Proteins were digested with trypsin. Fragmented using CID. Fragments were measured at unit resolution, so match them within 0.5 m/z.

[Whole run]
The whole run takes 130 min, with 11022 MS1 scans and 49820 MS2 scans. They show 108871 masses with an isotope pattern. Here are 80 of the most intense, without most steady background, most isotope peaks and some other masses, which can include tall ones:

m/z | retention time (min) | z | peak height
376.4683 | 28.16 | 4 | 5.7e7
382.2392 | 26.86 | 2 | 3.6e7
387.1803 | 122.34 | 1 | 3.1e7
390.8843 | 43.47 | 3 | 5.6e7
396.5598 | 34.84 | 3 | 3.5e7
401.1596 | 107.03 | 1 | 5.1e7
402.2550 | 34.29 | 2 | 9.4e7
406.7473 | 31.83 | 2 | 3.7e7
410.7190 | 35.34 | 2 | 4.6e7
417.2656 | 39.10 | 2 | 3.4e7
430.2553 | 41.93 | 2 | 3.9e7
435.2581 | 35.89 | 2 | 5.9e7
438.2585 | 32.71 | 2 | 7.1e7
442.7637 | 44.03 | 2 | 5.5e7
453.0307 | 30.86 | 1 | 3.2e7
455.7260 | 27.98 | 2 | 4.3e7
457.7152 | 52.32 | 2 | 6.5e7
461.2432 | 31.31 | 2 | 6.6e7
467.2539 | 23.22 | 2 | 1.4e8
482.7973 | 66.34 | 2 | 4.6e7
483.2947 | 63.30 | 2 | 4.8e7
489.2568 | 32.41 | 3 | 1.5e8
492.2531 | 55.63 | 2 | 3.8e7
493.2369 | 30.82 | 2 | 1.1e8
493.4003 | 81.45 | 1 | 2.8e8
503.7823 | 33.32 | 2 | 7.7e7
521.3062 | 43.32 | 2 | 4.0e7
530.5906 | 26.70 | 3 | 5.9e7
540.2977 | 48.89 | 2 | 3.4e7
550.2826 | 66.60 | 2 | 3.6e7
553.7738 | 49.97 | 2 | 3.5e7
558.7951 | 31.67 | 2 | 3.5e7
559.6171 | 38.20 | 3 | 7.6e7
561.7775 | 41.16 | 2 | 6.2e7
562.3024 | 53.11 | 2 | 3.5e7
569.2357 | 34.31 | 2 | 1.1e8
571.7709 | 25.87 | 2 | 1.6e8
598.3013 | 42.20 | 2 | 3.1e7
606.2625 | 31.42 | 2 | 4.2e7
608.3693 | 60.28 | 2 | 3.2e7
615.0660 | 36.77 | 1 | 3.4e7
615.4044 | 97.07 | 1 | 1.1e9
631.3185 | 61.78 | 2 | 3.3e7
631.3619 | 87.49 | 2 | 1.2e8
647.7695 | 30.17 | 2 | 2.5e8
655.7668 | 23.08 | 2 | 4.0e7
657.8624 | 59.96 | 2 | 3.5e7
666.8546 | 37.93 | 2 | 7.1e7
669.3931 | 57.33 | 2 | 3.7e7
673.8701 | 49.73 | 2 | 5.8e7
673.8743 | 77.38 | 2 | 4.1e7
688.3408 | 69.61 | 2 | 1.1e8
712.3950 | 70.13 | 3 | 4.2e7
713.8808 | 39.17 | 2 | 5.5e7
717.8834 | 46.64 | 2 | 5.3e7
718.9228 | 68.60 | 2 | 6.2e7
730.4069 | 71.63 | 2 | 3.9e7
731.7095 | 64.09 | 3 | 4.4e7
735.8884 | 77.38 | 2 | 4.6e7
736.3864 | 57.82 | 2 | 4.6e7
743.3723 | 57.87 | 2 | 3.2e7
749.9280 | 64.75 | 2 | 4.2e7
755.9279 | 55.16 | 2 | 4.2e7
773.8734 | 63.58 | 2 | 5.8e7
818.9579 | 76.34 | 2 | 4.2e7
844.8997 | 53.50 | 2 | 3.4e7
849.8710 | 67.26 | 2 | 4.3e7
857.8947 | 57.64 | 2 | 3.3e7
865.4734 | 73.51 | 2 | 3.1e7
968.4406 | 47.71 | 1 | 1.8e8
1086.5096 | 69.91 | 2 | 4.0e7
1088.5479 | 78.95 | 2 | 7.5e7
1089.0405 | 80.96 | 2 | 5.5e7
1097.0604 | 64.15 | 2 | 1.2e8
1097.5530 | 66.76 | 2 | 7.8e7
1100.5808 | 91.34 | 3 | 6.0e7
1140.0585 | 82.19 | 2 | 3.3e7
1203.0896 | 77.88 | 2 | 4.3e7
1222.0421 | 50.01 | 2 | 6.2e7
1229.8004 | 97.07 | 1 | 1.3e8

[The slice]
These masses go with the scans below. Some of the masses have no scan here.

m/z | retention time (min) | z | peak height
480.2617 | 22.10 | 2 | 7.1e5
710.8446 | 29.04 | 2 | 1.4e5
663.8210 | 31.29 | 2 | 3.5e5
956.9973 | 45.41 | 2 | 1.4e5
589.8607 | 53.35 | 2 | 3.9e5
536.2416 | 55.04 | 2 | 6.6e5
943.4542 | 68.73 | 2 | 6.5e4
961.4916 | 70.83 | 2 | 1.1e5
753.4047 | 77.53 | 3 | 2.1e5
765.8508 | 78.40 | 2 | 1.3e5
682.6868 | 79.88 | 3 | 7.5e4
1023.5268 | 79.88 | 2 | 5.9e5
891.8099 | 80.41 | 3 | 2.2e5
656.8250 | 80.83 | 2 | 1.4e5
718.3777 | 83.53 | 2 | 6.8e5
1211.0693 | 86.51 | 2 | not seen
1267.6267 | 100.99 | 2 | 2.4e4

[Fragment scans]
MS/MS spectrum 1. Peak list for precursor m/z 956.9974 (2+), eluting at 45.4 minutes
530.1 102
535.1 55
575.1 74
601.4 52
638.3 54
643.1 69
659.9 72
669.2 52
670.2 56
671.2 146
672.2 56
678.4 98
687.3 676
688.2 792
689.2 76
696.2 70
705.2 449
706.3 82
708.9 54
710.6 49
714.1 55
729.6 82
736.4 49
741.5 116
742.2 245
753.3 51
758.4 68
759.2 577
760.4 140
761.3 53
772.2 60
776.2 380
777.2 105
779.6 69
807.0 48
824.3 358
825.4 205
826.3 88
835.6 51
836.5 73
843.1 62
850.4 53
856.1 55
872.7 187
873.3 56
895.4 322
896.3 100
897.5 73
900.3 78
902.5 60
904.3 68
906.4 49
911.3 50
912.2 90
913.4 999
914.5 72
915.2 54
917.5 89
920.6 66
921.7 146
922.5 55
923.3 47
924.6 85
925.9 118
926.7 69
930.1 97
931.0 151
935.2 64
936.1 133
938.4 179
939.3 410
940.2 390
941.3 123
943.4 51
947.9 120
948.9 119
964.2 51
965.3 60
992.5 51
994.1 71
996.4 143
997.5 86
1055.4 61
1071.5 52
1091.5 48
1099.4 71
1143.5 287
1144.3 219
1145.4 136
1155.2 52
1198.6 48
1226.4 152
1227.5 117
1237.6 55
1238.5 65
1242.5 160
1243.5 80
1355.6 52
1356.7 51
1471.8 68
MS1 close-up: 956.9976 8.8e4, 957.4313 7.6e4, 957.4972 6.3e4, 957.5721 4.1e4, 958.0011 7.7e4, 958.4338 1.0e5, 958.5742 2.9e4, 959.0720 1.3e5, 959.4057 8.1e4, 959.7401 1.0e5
Peak annotations:
687.3	y6+
824.3	y7+ +H
895.4	y8+ +A
996.4	y9+ +T
1143.5	y10+ +F
1242.5	y11+ +V
1355.6	y12+ +L
678.4	y12++
671.2	b6+
917.5	b8+ +VF
1226.4	b11+ +TAH
670.2	y6-NH3+
753.3	b7-NH3+
900.3	b8-NH3+
1071.5	b10-H2O+
530.1	a5+
742.2	a7+
1198.6	a11+
947.9	precursor-H2O++
672.2	b6+ iso1
825.4	y7+ iso1
896.3	y8+ iso1
997.5	y9+ iso1
1144.3	y10+ iso1
1227.5	b11+ iso1
1243.5	y11+ iso1
1356.7	y12+ iso1
First choice: NQTVDLVFTAHPTQSVR
Est. probability: 0.99

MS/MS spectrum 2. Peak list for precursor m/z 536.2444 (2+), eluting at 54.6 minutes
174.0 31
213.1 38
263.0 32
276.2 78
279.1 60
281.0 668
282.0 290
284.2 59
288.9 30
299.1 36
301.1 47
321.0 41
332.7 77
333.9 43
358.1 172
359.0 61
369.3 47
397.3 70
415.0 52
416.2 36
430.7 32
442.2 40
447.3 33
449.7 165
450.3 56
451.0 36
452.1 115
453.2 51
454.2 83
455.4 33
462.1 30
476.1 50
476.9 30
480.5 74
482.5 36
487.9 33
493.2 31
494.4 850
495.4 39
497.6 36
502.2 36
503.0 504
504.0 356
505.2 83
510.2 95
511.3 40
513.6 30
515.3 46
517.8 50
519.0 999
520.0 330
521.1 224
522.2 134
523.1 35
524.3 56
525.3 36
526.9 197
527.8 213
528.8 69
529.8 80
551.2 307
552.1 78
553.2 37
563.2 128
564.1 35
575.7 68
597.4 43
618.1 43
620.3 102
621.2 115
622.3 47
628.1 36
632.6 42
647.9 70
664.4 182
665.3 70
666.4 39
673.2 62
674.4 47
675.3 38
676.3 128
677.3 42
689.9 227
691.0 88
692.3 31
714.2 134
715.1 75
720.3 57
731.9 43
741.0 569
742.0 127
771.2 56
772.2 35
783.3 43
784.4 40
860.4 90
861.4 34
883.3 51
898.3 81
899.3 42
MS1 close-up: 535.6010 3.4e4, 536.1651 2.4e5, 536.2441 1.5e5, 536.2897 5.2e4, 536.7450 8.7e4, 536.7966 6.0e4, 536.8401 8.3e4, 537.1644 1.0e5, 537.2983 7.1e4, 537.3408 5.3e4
Peak annotations:
301.1	y3+ +PGK
358.1	y4+ +G
620.3	y6+ +VY
783.3	y7+ +Y
898.3	y8+ +D
449.7	y8++
174.0	b1+ +(+42.01)-M
288.9	b2+ +D
452.1	b3+ +Y
551.2	b4+ +V
714.2	b5+ +Y
771.2	b6+ +G
359.0	y4+ iso1
552.1	b4+ iso1
715.1	b5+ iso1
772.2	b6+ iso1
899.3	y8+ iso1
First choice: (+42.01)-MDYVYGPGK
Est. probability: 0.99

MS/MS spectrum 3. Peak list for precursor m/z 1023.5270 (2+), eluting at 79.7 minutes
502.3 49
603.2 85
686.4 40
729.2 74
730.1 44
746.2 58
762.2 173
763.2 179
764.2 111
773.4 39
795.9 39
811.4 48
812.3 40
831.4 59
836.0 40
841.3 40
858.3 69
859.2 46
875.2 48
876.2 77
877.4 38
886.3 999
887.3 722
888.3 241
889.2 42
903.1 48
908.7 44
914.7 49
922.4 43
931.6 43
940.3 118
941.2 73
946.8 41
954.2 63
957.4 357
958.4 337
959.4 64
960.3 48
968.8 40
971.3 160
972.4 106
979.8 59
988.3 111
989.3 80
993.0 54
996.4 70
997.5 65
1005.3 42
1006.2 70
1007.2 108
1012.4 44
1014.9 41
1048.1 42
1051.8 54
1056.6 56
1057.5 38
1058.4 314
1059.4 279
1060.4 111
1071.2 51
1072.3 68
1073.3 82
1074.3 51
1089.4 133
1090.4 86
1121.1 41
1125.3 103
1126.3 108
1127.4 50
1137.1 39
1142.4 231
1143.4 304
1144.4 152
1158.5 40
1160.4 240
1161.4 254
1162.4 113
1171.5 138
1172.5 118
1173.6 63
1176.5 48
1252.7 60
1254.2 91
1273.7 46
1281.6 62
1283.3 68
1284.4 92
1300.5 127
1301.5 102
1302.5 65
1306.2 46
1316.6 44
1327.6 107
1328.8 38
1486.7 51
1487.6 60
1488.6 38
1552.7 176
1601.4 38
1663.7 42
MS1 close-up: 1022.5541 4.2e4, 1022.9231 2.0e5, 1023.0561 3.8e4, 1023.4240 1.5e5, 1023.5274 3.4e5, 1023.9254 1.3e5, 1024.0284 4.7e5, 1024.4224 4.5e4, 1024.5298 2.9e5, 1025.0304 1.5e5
Peak annotations:
502.3	y5+
603.2	y6+ +T
886.3	y8+ +PW
957.4	y9+ +A
1058.4	y10+ +T
1171.5	y11+ +I
1300.5	y12+ +E
1486.7	y13+ +W
746.2	b6+
875.2	b7+ +E
988.3	b8+ +I
1089.4	b9+ +T
1160.4	b10+ +A
940.3	y9-NH3+
729.2	b6-NH3+
858.3	b7-NH3+
971.3	b8-NH3+
1072.3	b9-NH3+
1142.4	b10-H2O+
1143.4	b10-NH3+
730.1	b6-NH3+ iso1
859.2	b7-NH3+ iso1
887.3	y8+ iso1
941.2	y9-NH3+ iso1
972.4	b8-NH3+ iso1
989.3	b8+ iso1
1090.4	b9+ iso1
1144.4	b10-NH3+ iso1
1172.5	y11+ iso1
1301.5	y12+ iso1
First choice: AFNLNWEITAPWTGAQVK
Est. probability: 0.99

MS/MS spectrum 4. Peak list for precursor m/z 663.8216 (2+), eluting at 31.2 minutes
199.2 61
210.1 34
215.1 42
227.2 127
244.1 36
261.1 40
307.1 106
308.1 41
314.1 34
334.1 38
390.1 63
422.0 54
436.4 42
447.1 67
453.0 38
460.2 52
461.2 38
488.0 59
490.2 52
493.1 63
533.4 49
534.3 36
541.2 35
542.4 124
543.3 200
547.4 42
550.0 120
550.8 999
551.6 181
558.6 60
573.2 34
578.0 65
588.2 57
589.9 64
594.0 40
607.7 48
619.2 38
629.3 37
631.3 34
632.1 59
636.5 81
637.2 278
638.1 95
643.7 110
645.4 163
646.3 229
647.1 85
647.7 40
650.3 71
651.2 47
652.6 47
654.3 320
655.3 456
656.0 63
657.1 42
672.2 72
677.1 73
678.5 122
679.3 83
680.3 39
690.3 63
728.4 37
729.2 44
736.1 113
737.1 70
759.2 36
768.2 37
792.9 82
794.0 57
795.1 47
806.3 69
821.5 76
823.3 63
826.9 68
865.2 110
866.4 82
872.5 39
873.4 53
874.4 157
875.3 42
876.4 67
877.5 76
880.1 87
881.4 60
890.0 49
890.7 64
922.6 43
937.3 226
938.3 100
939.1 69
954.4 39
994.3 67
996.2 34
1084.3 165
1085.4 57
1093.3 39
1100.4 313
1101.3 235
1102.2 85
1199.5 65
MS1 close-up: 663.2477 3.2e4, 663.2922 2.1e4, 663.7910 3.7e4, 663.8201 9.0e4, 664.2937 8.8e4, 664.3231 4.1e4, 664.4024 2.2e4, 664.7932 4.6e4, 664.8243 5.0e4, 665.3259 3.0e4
Peak annotations:
307.1	y2+ +C(+57.02)K
422.0	y3+ +N(+0.98)
493.1	y4+ +A
550.0	y5+ +G
637.2	y6+ +S
736.1	y7+ +V
823.3	y8+ +S
880.1	y9+ +G
937.3	y10+ +G
1100.4	y11+ +Y
550.8	y11++
227.2	b2+ +IL
390.1	b3+ +Y
447.1	b4+ +G
690.3	b7+ +GSV
619.2	y6-H2O+
573.2	b6-H2O+
672.2	b7-H2O+
199.2	a2+
654.3	precursor-H2O++
638.1	y6+ iso1
737.1	y7+ iso1
938.3	y10+ iso1
1101.3	y11+ iso1
First choice: ILYGGSVSGAN(+0.98)C(+57.02)K
Est. probability: 0.99

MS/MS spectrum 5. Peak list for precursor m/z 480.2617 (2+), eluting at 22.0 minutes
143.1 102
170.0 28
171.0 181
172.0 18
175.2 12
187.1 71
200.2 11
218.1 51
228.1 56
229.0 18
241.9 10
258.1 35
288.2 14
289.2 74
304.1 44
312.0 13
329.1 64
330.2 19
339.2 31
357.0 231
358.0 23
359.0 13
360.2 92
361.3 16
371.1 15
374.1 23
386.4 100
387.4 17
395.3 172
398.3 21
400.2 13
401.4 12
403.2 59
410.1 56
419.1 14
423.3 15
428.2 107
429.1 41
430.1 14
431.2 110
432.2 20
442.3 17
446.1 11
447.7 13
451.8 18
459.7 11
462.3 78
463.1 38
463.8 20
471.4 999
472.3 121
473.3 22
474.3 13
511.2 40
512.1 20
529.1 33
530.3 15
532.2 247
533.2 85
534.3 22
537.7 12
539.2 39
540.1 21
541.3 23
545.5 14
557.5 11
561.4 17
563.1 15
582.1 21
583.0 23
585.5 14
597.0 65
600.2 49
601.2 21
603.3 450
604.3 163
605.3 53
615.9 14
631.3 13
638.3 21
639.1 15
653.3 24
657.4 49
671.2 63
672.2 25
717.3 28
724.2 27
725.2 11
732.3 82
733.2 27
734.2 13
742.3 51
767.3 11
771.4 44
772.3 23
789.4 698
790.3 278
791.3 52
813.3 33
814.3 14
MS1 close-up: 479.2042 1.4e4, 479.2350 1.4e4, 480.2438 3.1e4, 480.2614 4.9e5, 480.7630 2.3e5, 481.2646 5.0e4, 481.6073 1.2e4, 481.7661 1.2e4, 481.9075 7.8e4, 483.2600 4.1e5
Peak annotations:
218.1	y2+ +AK
289.2	y3+ +A
360.2	y4+ +A
431.2	y5+ +A
532.2	y6+ +T
603.3	y7+ +A
732.3	y8+ +E
789.4	y9+ +G
395.3	y9++
171.0	b2+ +GL
228.1	b3+ +G
357.0	b4+ +E
428.2	b5+ +A
529.1	b6+ +T
600.2	b7+ +A
671.2	b8+ +A
742.3	b9+ +A
813.3	b10+ +A
771.4	y9-H2O+
339.2	b4-H2O+
410.1	b5-H2O+
511.2	b6-H2O+
653.3	b8-H2O+
143.1	a2+
329.1	a4+
471.4	precursor-H2O++
358.0	b4+ iso1
361.3	y4+ iso1
429.1	b5+ iso1
432.2	y5+ iso1
530.3	b6+ iso1
533.2	y6+ iso1
601.2	b7+ iso1
604.3	y7+ iso1
672.2	b8+ iso1
733.2	y8+ iso1
790.3	y9+ iso1
814.3	b10+ iso1
First choice: GLGEATAAAAK
Est. probability: 0.99

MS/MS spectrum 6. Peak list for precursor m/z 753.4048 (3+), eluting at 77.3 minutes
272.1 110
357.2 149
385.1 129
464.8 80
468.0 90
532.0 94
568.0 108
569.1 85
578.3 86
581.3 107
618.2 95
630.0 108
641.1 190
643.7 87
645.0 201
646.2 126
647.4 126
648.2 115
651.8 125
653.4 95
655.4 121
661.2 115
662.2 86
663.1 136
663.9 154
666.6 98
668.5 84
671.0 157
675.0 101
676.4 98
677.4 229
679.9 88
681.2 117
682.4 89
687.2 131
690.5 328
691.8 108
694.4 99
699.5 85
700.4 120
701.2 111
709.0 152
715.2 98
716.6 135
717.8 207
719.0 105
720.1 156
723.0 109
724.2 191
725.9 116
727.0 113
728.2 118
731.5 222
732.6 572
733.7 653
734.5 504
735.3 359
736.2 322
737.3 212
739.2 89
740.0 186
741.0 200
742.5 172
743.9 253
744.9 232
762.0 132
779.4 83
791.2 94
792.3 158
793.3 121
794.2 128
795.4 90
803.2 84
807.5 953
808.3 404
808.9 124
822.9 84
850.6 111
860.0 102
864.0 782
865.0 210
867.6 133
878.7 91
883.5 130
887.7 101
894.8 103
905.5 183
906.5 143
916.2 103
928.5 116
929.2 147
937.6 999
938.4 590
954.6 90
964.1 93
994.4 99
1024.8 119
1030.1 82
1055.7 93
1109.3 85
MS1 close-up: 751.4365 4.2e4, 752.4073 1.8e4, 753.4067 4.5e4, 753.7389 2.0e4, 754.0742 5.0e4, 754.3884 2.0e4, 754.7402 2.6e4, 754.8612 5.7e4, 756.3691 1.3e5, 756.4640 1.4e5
Peak annotations:
928.5	y8+
733.7	y13++
807.5	y14++ +F
864.0	y15++ +I
937.6	y16++ +M(+15.99)
272.1	b3+ +VGD
385.1	b4+ +I
792.3	b7+ +M(+15.99)IF
First choice: VGDIM(+15.99)IFPQSLLHFQVNVGK
Est. probability: 0.90

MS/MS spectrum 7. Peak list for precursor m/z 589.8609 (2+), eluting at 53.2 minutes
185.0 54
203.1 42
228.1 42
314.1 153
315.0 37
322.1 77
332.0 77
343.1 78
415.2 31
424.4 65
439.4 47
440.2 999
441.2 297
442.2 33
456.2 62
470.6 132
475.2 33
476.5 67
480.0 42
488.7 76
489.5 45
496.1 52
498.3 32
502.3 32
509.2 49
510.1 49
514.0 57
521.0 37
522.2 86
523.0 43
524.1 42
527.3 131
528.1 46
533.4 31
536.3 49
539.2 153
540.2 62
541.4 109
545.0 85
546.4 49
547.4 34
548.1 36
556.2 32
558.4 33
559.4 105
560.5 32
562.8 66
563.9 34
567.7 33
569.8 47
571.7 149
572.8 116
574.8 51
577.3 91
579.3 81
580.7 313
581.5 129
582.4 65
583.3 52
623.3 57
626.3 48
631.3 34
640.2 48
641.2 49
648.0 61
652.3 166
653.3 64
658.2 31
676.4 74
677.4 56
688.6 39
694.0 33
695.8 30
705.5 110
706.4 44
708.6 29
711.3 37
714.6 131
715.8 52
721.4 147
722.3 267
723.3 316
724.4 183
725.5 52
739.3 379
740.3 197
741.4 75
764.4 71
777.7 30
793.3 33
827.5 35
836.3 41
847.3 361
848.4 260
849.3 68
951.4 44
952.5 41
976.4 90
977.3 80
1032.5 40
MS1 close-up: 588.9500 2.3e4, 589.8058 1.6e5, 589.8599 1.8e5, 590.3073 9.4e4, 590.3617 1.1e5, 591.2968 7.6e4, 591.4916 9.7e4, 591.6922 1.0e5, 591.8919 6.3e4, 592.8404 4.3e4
Peak annotations:
440.2	y4+
539.2	y5+ +V
652.3	y6+ +L
723.3	y7+ +A
951.4	y9+ +DL
456.2	b4+
527.3	b5+ +A
640.2	b6+ +L
739.3	b7+ +V
1032.5	b10+ +PPV
522.2	y5-NH3+
509.2	b5-H2O+
623.3	b6-NH3+
721.4	b7-H2O+
722.3	b7-NH3+
580.7	precursor-H2O++
441.2	y4+ iso1
540.2	y5+ iso1
653.3	y6+ iso1
724.4	y7+ iso1
740.3	b7+ iso1
First choice: LNDLALVPPVK
Est. probability: 0.99

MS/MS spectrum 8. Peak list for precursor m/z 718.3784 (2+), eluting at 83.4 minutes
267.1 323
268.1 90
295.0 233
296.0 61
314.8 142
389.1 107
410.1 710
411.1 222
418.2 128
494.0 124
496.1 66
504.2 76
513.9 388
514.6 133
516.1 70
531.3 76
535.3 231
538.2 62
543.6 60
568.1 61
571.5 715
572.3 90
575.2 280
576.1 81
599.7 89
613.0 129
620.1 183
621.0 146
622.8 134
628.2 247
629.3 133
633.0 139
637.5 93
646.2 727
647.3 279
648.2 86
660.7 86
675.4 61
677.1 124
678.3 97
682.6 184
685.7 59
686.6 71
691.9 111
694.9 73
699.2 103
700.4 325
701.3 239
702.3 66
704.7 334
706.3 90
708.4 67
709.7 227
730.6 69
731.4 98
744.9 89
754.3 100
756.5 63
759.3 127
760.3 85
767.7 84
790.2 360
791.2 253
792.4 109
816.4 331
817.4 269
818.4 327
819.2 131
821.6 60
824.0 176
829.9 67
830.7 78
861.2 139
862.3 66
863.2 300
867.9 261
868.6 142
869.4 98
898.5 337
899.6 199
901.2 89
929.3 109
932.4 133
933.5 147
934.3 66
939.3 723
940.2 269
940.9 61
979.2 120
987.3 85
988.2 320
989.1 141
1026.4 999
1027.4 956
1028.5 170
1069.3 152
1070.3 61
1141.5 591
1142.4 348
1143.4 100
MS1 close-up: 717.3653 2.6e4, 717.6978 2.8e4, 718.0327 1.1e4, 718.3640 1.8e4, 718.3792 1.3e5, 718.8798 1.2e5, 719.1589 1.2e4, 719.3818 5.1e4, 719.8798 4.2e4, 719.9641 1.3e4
Peak annotations:
389.1	y3+ +LEK
504.2	y4+ +D
575.2	y5+ +A
646.2	y6+ +A
759.3	y7+ +L
816.4	y8+ +G
929.3	y9+ +L
1026.4	y10+ +P
513.9	y10++
1141.5	y11+ +D
571.5	y11++
295.0	b2+ +FF
410.1	b3+ +D
620.1	b5+ +PL
677.1	b6+ +G
790.2	b7+ +L
932.4	b9+ +AA
628.2	y6-H2O+
267.1	a2+
411.1	b3+ iso1
576.1	y5+ iso1
629.3	y6-H2O+ iso1
647.3	y6+ iso1
1142.4	y11+ iso1
First choice: FFDPLGLAADLEK
Est. probability: 0.99

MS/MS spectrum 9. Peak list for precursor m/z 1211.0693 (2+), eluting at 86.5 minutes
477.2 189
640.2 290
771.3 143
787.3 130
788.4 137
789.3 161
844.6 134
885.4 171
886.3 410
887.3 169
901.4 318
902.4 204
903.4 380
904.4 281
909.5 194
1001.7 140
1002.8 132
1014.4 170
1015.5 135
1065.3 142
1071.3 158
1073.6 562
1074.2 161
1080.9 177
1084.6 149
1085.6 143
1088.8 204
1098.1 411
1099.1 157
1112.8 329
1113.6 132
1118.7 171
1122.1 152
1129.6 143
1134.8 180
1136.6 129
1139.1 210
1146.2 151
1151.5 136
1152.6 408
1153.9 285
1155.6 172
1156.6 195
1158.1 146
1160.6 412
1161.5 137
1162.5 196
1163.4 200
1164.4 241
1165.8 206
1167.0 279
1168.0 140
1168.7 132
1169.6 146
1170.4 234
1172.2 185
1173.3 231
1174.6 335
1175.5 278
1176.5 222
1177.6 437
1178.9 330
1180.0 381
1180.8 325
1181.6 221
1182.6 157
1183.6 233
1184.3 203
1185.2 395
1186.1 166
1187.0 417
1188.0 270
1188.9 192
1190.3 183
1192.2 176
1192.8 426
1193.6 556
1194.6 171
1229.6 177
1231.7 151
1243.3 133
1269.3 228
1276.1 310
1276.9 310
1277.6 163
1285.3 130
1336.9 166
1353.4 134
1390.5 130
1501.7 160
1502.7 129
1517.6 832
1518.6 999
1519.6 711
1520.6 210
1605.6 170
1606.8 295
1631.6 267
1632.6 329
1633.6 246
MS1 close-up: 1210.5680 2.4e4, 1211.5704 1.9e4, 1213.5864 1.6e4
Peak annotations:
477.2	y4+
640.2	y5+ +Y
787.3	y6+ +F
901.4	y7+ +N
1014.4	y8+ +L
1177.6	y9+ +Y
1517.6	y12+ +PQD
1631.6	y13+ +N
1167.0	y19++
789.3	b7+
903.4	b8+ +N
1243.3	b11+ +PQD
771.3	b7-H2O+
885.4	b8-H2O+
886.3	b8-NH3+
1501.7	b13-H2O+
887.3	b8-NH3+ iso1
902.4	y7+ iso1
904.4	b8+ iso1
1015.5	y8+ iso1
1502.7	b13-H2O+ iso1
1632.6	y13+ iso1
First choice: SMQLTDLNPQDYLNFYC(+57.02)LGK isolated at M+1
Est. probability: 0.90

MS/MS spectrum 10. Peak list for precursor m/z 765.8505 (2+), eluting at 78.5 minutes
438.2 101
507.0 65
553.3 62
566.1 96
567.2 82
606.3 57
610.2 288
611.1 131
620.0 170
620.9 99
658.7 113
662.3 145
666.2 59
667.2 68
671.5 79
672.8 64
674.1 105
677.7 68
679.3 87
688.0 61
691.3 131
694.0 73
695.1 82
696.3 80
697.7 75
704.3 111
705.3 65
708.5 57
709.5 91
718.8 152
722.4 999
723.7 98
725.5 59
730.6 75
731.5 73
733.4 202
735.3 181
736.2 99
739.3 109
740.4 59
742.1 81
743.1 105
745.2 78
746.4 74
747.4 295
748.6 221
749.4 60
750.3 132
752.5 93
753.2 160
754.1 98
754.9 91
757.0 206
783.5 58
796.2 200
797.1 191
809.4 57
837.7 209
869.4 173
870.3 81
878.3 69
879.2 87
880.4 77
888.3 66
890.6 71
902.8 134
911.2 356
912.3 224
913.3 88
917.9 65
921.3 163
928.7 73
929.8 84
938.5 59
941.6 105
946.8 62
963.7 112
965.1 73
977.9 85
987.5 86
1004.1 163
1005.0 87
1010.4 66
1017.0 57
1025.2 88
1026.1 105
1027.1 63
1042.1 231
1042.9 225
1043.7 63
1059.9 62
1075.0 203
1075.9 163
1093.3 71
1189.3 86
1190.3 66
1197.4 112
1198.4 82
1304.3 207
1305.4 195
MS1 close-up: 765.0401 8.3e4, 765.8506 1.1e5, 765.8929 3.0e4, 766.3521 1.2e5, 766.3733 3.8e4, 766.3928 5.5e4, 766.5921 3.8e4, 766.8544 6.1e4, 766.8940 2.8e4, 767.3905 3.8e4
Peak annotations:
438.2	y4+
610.2	y6+ +GD
796.2	y7+ +W
911.2	y8+ +D
1042.1	y9+ +M
1189.3	y10+ +F
1304.3	y11+ +D
620.0	b5+
735.3	b6+ +D
921.3	b7+ +W
1093.3	b9+ +GD
1025.2	y9-NH3+
757.0	precursor-H2O++
611.1	y6+ iso1
736.2	b6+ iso1
912.3	y8+ iso1
1190.3	y10+ iso1
1305.4	y11+ iso1
First choice: ILDFMDWGDYGAK
Est. probability: 0.99

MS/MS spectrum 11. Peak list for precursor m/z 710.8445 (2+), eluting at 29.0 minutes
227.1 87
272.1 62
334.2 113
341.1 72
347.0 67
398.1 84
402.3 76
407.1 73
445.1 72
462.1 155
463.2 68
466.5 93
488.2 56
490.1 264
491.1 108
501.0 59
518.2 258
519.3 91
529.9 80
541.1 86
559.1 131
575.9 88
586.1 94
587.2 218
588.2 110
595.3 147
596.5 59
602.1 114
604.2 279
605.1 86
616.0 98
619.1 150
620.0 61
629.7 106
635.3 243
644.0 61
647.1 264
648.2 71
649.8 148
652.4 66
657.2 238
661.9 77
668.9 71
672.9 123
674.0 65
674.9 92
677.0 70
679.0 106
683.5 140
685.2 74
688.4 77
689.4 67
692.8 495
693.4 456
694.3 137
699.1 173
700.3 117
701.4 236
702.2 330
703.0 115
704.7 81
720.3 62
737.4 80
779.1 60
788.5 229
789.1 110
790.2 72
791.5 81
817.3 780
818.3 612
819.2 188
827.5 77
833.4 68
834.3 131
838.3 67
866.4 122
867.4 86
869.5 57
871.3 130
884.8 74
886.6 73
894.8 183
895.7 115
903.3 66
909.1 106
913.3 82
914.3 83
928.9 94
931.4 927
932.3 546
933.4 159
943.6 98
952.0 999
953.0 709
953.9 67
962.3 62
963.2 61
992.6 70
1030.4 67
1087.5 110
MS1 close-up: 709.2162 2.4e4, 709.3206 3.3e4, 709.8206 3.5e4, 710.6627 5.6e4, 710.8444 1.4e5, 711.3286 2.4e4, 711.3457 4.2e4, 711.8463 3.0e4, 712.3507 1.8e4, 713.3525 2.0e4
Peak annotations:
347.0	y3+ +ATR
518.2	y5+ +GN
619.1	y6+ +T
720.3	y7+ +T
817.3	y8+ +P
931.4	y9+ +N
1030.4	y10+ +V
1087.5	y11+ +G
334.2	b3+ +FAD
490.1	b5+ +GV
604.2	b6+ +N
903.3	b9+ +PTT
913.3	y9-H2O+
914.3	y9-NH3+
586.1	b6-H2O+
587.2	b6-NH3+
462.1	a5+
702.2	precursor-H2O++
491.1	b5+ iso1
519.3	y5+ iso1
588.2	b6-NH3+ iso1
605.1	b6+ iso1
620.0	y6+ iso1
932.3	y9+ iso1
First choice: FADGVNPTTGNATR
Est. probability: 0.99

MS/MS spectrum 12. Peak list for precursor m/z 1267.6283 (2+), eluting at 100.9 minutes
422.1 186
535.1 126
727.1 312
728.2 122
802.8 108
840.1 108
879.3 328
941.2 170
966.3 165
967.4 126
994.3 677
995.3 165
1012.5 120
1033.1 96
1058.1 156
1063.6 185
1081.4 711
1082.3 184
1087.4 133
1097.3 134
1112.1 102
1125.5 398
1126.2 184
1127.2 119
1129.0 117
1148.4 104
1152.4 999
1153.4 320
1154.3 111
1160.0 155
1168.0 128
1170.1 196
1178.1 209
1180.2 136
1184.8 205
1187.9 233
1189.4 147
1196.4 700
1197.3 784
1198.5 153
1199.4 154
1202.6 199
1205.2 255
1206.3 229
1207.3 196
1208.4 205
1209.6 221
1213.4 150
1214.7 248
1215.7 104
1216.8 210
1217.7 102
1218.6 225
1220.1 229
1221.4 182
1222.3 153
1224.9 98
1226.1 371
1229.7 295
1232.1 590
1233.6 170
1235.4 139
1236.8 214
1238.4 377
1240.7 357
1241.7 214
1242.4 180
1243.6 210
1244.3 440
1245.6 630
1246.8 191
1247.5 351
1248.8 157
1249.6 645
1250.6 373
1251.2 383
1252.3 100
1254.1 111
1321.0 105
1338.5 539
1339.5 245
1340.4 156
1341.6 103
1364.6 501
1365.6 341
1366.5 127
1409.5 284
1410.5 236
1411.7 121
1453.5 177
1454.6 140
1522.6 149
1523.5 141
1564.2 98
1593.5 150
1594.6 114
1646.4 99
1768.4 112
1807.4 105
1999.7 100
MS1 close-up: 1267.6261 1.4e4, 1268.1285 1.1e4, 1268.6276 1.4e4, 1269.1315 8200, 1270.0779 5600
Peak annotations:
422.1	y3+ +FQK
535.1	y4+ +L
879.3	y7+ +SQE
966.3	y8+ +S
1081.4	y9+ +D
1152.4	y10+ +A
1251.2	y11+ +V
1338.5	y12+ +S
1409.5	y13+ +A
1522.6	y14+ +L
1593.5	y15+ +A
1033.1	y20++
727.1	b7+
840.1	b8+ +L
941.2	b9+ +T
1012.5	b10+ +A
1125.5	b11+ +L
1196.4	b12+ +A
1453.5	b15+ +SVA
1999.7	b20+
994.3	b10-H2O+
1364.6	b14-H2O+
1097.3	a11+ or y21++
728.2	b7+ iso1
967.4	y8+ iso1
1082.3	y9+ iso1
1153.4	y10+ iso1
1252.3	y11+ iso1
1339.5	y12+ iso1
1365.6	b14-H2O+ iso1
1410.5	y13+ iso1
1454.6	b15+ iso1
1523.5	y14+ iso1
1594.6	y15+ iso1
First choice: (-17.03)-QMVQEGALTALASVADSSQELFQK
Est. probability: 0.99

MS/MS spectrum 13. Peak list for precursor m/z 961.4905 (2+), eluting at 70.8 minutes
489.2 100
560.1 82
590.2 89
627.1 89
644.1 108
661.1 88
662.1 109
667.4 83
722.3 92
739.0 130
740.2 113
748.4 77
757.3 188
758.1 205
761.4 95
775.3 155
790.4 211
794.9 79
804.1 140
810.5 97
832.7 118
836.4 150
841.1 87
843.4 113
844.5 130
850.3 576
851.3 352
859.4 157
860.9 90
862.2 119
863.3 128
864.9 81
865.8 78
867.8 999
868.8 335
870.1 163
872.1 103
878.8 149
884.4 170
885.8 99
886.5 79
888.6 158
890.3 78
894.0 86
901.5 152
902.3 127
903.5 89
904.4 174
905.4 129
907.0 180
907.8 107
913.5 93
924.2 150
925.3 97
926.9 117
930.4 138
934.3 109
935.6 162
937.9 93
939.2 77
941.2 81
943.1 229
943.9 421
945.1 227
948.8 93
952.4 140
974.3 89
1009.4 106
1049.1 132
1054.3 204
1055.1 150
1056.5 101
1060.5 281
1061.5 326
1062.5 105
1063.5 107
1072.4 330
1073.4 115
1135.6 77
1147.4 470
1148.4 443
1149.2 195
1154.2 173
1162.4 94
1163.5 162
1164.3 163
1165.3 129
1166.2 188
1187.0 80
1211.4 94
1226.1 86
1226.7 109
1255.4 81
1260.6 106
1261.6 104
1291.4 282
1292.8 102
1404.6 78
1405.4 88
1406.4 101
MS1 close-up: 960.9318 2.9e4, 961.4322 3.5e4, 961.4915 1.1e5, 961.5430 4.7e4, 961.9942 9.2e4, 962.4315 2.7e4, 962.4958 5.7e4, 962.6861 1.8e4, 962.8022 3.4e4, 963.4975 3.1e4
Peak annotations:
489.2	y4+
590.2	y5+ +T
790.4	y7+ +EA
974.3	y9+ +AL
1061.5	y10+ +S
1162.4	y11+ +T
1291.4	y12+ +E
1404.6	y13+ +I
886.5	y8-NH3+
843.4	b8-H2O+
930.4	b9-H2O+
952.4	precursor-H2O++
1062.5	y10+ iso1
First choice: EGLAFIETSALEATNVEK
Est. probability: 0.90

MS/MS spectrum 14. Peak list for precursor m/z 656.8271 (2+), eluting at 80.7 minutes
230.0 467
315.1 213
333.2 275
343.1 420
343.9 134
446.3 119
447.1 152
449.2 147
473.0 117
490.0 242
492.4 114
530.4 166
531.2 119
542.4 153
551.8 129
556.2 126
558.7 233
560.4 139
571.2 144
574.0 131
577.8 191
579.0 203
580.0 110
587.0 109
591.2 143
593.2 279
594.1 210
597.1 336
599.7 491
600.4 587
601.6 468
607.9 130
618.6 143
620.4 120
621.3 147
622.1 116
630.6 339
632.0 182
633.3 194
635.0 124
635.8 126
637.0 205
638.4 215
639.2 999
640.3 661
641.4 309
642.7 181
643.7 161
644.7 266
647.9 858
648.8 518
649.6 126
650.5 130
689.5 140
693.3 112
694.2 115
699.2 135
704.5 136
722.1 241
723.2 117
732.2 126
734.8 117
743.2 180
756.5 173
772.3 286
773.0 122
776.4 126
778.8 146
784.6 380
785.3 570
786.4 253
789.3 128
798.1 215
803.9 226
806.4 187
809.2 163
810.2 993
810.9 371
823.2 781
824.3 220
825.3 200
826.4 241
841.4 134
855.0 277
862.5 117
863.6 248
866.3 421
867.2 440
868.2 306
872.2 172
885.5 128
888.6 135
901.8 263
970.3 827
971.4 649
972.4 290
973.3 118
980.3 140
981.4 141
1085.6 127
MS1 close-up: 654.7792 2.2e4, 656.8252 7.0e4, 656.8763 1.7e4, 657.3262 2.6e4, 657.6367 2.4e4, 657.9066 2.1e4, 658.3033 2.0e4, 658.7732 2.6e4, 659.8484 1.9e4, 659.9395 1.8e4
Peak annotations:
333.2	y3+ +GEK
446.3	y4+ +L
593.2	y5+ +F
722.1	y6+ +E
823.2	y7+ +T
970.3	y8+ +F
542.4	y9++ +I
599.7	y10++ +N
230.0	b2+ +DN
343.1	b3+ +I
490.0	b4+ +F
591.2	b5+ +T
867.2	b7+ +EF
980.3	b8+ +L
473.0	b4-NH3+
315.1	a3+ or y3-H2O+
647.9	precursor-H2O++
723.2	y6+ iso1
824.3	y7+ iso1
868.2	b7+ iso1
971.4	y8+ iso1
First choice: DNIFTEFLGEK
Est. probability: 0.99

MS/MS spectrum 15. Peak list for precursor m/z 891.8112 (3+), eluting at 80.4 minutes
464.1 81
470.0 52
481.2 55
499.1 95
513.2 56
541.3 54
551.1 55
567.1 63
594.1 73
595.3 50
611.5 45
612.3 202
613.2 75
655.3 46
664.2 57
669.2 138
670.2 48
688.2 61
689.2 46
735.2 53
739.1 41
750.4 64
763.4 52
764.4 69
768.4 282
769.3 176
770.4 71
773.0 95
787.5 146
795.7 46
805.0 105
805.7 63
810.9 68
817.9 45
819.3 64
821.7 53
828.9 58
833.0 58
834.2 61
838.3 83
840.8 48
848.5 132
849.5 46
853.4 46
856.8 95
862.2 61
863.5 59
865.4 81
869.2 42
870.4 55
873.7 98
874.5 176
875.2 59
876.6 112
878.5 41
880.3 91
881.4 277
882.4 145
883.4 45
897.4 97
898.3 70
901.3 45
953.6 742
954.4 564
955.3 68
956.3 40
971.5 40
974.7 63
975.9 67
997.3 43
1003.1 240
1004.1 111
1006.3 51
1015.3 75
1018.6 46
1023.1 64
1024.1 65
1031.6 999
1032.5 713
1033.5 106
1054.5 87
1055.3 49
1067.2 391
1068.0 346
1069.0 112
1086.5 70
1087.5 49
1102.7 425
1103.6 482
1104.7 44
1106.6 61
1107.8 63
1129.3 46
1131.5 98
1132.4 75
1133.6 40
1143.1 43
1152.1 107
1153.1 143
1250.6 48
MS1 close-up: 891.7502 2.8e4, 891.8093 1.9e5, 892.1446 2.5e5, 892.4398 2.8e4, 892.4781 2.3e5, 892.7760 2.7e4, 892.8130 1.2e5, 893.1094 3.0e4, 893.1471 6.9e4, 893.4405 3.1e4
Peak annotations:
1086.5	y10+
805.0	y14++
848.5	y15++ +S
897.4	y16++ +P
953.6	y17++ +I
1003.1	y18++ +V
1031.6	y19++ +G
1067.2	y20++ +A
1102.7	y21++ +A
1152.1	y22++ +V
541.3	b6+
612.3	b7+ +A
768.4	b9+ +GV
881.4	b10+ +I
750.4	b9-H2O+
669.2	y18+++ or b8+
613.2	b7+ iso1
1087.5	y10+ iso1
First choice: ISGLVAAGVIPSPFDYADIVTTTTHK
Est. probability: 0.99

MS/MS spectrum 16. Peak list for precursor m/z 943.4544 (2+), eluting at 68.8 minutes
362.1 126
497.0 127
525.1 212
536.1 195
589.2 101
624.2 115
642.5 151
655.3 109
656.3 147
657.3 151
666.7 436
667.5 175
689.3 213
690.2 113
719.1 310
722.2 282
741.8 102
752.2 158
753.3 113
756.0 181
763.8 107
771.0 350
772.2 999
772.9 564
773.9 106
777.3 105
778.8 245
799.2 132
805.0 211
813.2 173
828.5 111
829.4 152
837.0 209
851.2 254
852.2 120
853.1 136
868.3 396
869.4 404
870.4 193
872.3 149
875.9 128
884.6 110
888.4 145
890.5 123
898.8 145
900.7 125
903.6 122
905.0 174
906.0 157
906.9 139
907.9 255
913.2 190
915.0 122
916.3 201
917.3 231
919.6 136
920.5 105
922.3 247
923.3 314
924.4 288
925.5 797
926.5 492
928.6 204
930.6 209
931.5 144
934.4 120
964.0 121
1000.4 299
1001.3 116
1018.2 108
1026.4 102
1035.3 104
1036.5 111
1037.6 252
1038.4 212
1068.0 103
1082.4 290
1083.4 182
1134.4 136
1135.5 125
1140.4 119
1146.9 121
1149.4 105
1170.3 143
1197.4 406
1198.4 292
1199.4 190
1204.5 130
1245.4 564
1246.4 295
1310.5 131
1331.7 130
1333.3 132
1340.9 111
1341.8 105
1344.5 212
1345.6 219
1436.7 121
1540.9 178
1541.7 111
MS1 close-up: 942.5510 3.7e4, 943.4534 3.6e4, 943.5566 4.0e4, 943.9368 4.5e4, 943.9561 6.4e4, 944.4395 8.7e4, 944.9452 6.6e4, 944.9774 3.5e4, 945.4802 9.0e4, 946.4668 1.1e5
Peak annotations:
589.2	y6+
1140.4	y10+
1197.4	y11+ +G
1310.5	y12+ +I
689.3	b6+
1035.3	b9+ +GC(+57.02)E
1134.4	b10+ +V
888.4	b8-H2O+
362.1	y4+ or a3+
934.4	precursor-H2O++
690.2	b6+ iso1
1198.4	y11+ iso1
First choice: LFEADIGC(+57.02)EVYNLGTGK
Est. probability: 0.90

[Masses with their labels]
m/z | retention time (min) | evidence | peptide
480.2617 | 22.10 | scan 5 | GLGEATAAAAK
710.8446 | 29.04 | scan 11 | FADGVNPTTGNATR
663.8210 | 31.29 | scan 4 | ILYGGSVSGAN(+0.98)C(+57.02)K
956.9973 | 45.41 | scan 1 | NQTVDLVFTAHPTQSVR
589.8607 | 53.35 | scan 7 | LNDLALVPPVK
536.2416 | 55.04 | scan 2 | (+42.01)-MDYVYGPGK
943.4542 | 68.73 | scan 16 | LFEADIGC(+57.02)EVYNLGTGK
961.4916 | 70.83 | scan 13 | EGLAFIETSALEATNVEK
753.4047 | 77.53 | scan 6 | VGDIM(+15.99)IFPQSLLHFQVNVGK
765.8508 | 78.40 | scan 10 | ILDFMDWGDYGAK
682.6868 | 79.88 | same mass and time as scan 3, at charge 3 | AFNLNWEITAPWTGAQVK
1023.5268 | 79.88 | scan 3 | AFNLNWEITAPWTGAQVK
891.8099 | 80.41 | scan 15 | ISGLVAAGVIPSPFDYADIVTTTTHK
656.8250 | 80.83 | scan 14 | DNIFTEFLGEK
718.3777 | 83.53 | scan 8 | FFDPLGLAADLEK
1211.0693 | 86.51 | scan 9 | SMQLTDLNPQDYLNFYC(+57.02)LGK isolated at M+1
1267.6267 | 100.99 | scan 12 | (-17.03)-QMVQEGALTALASVADSSQELFQK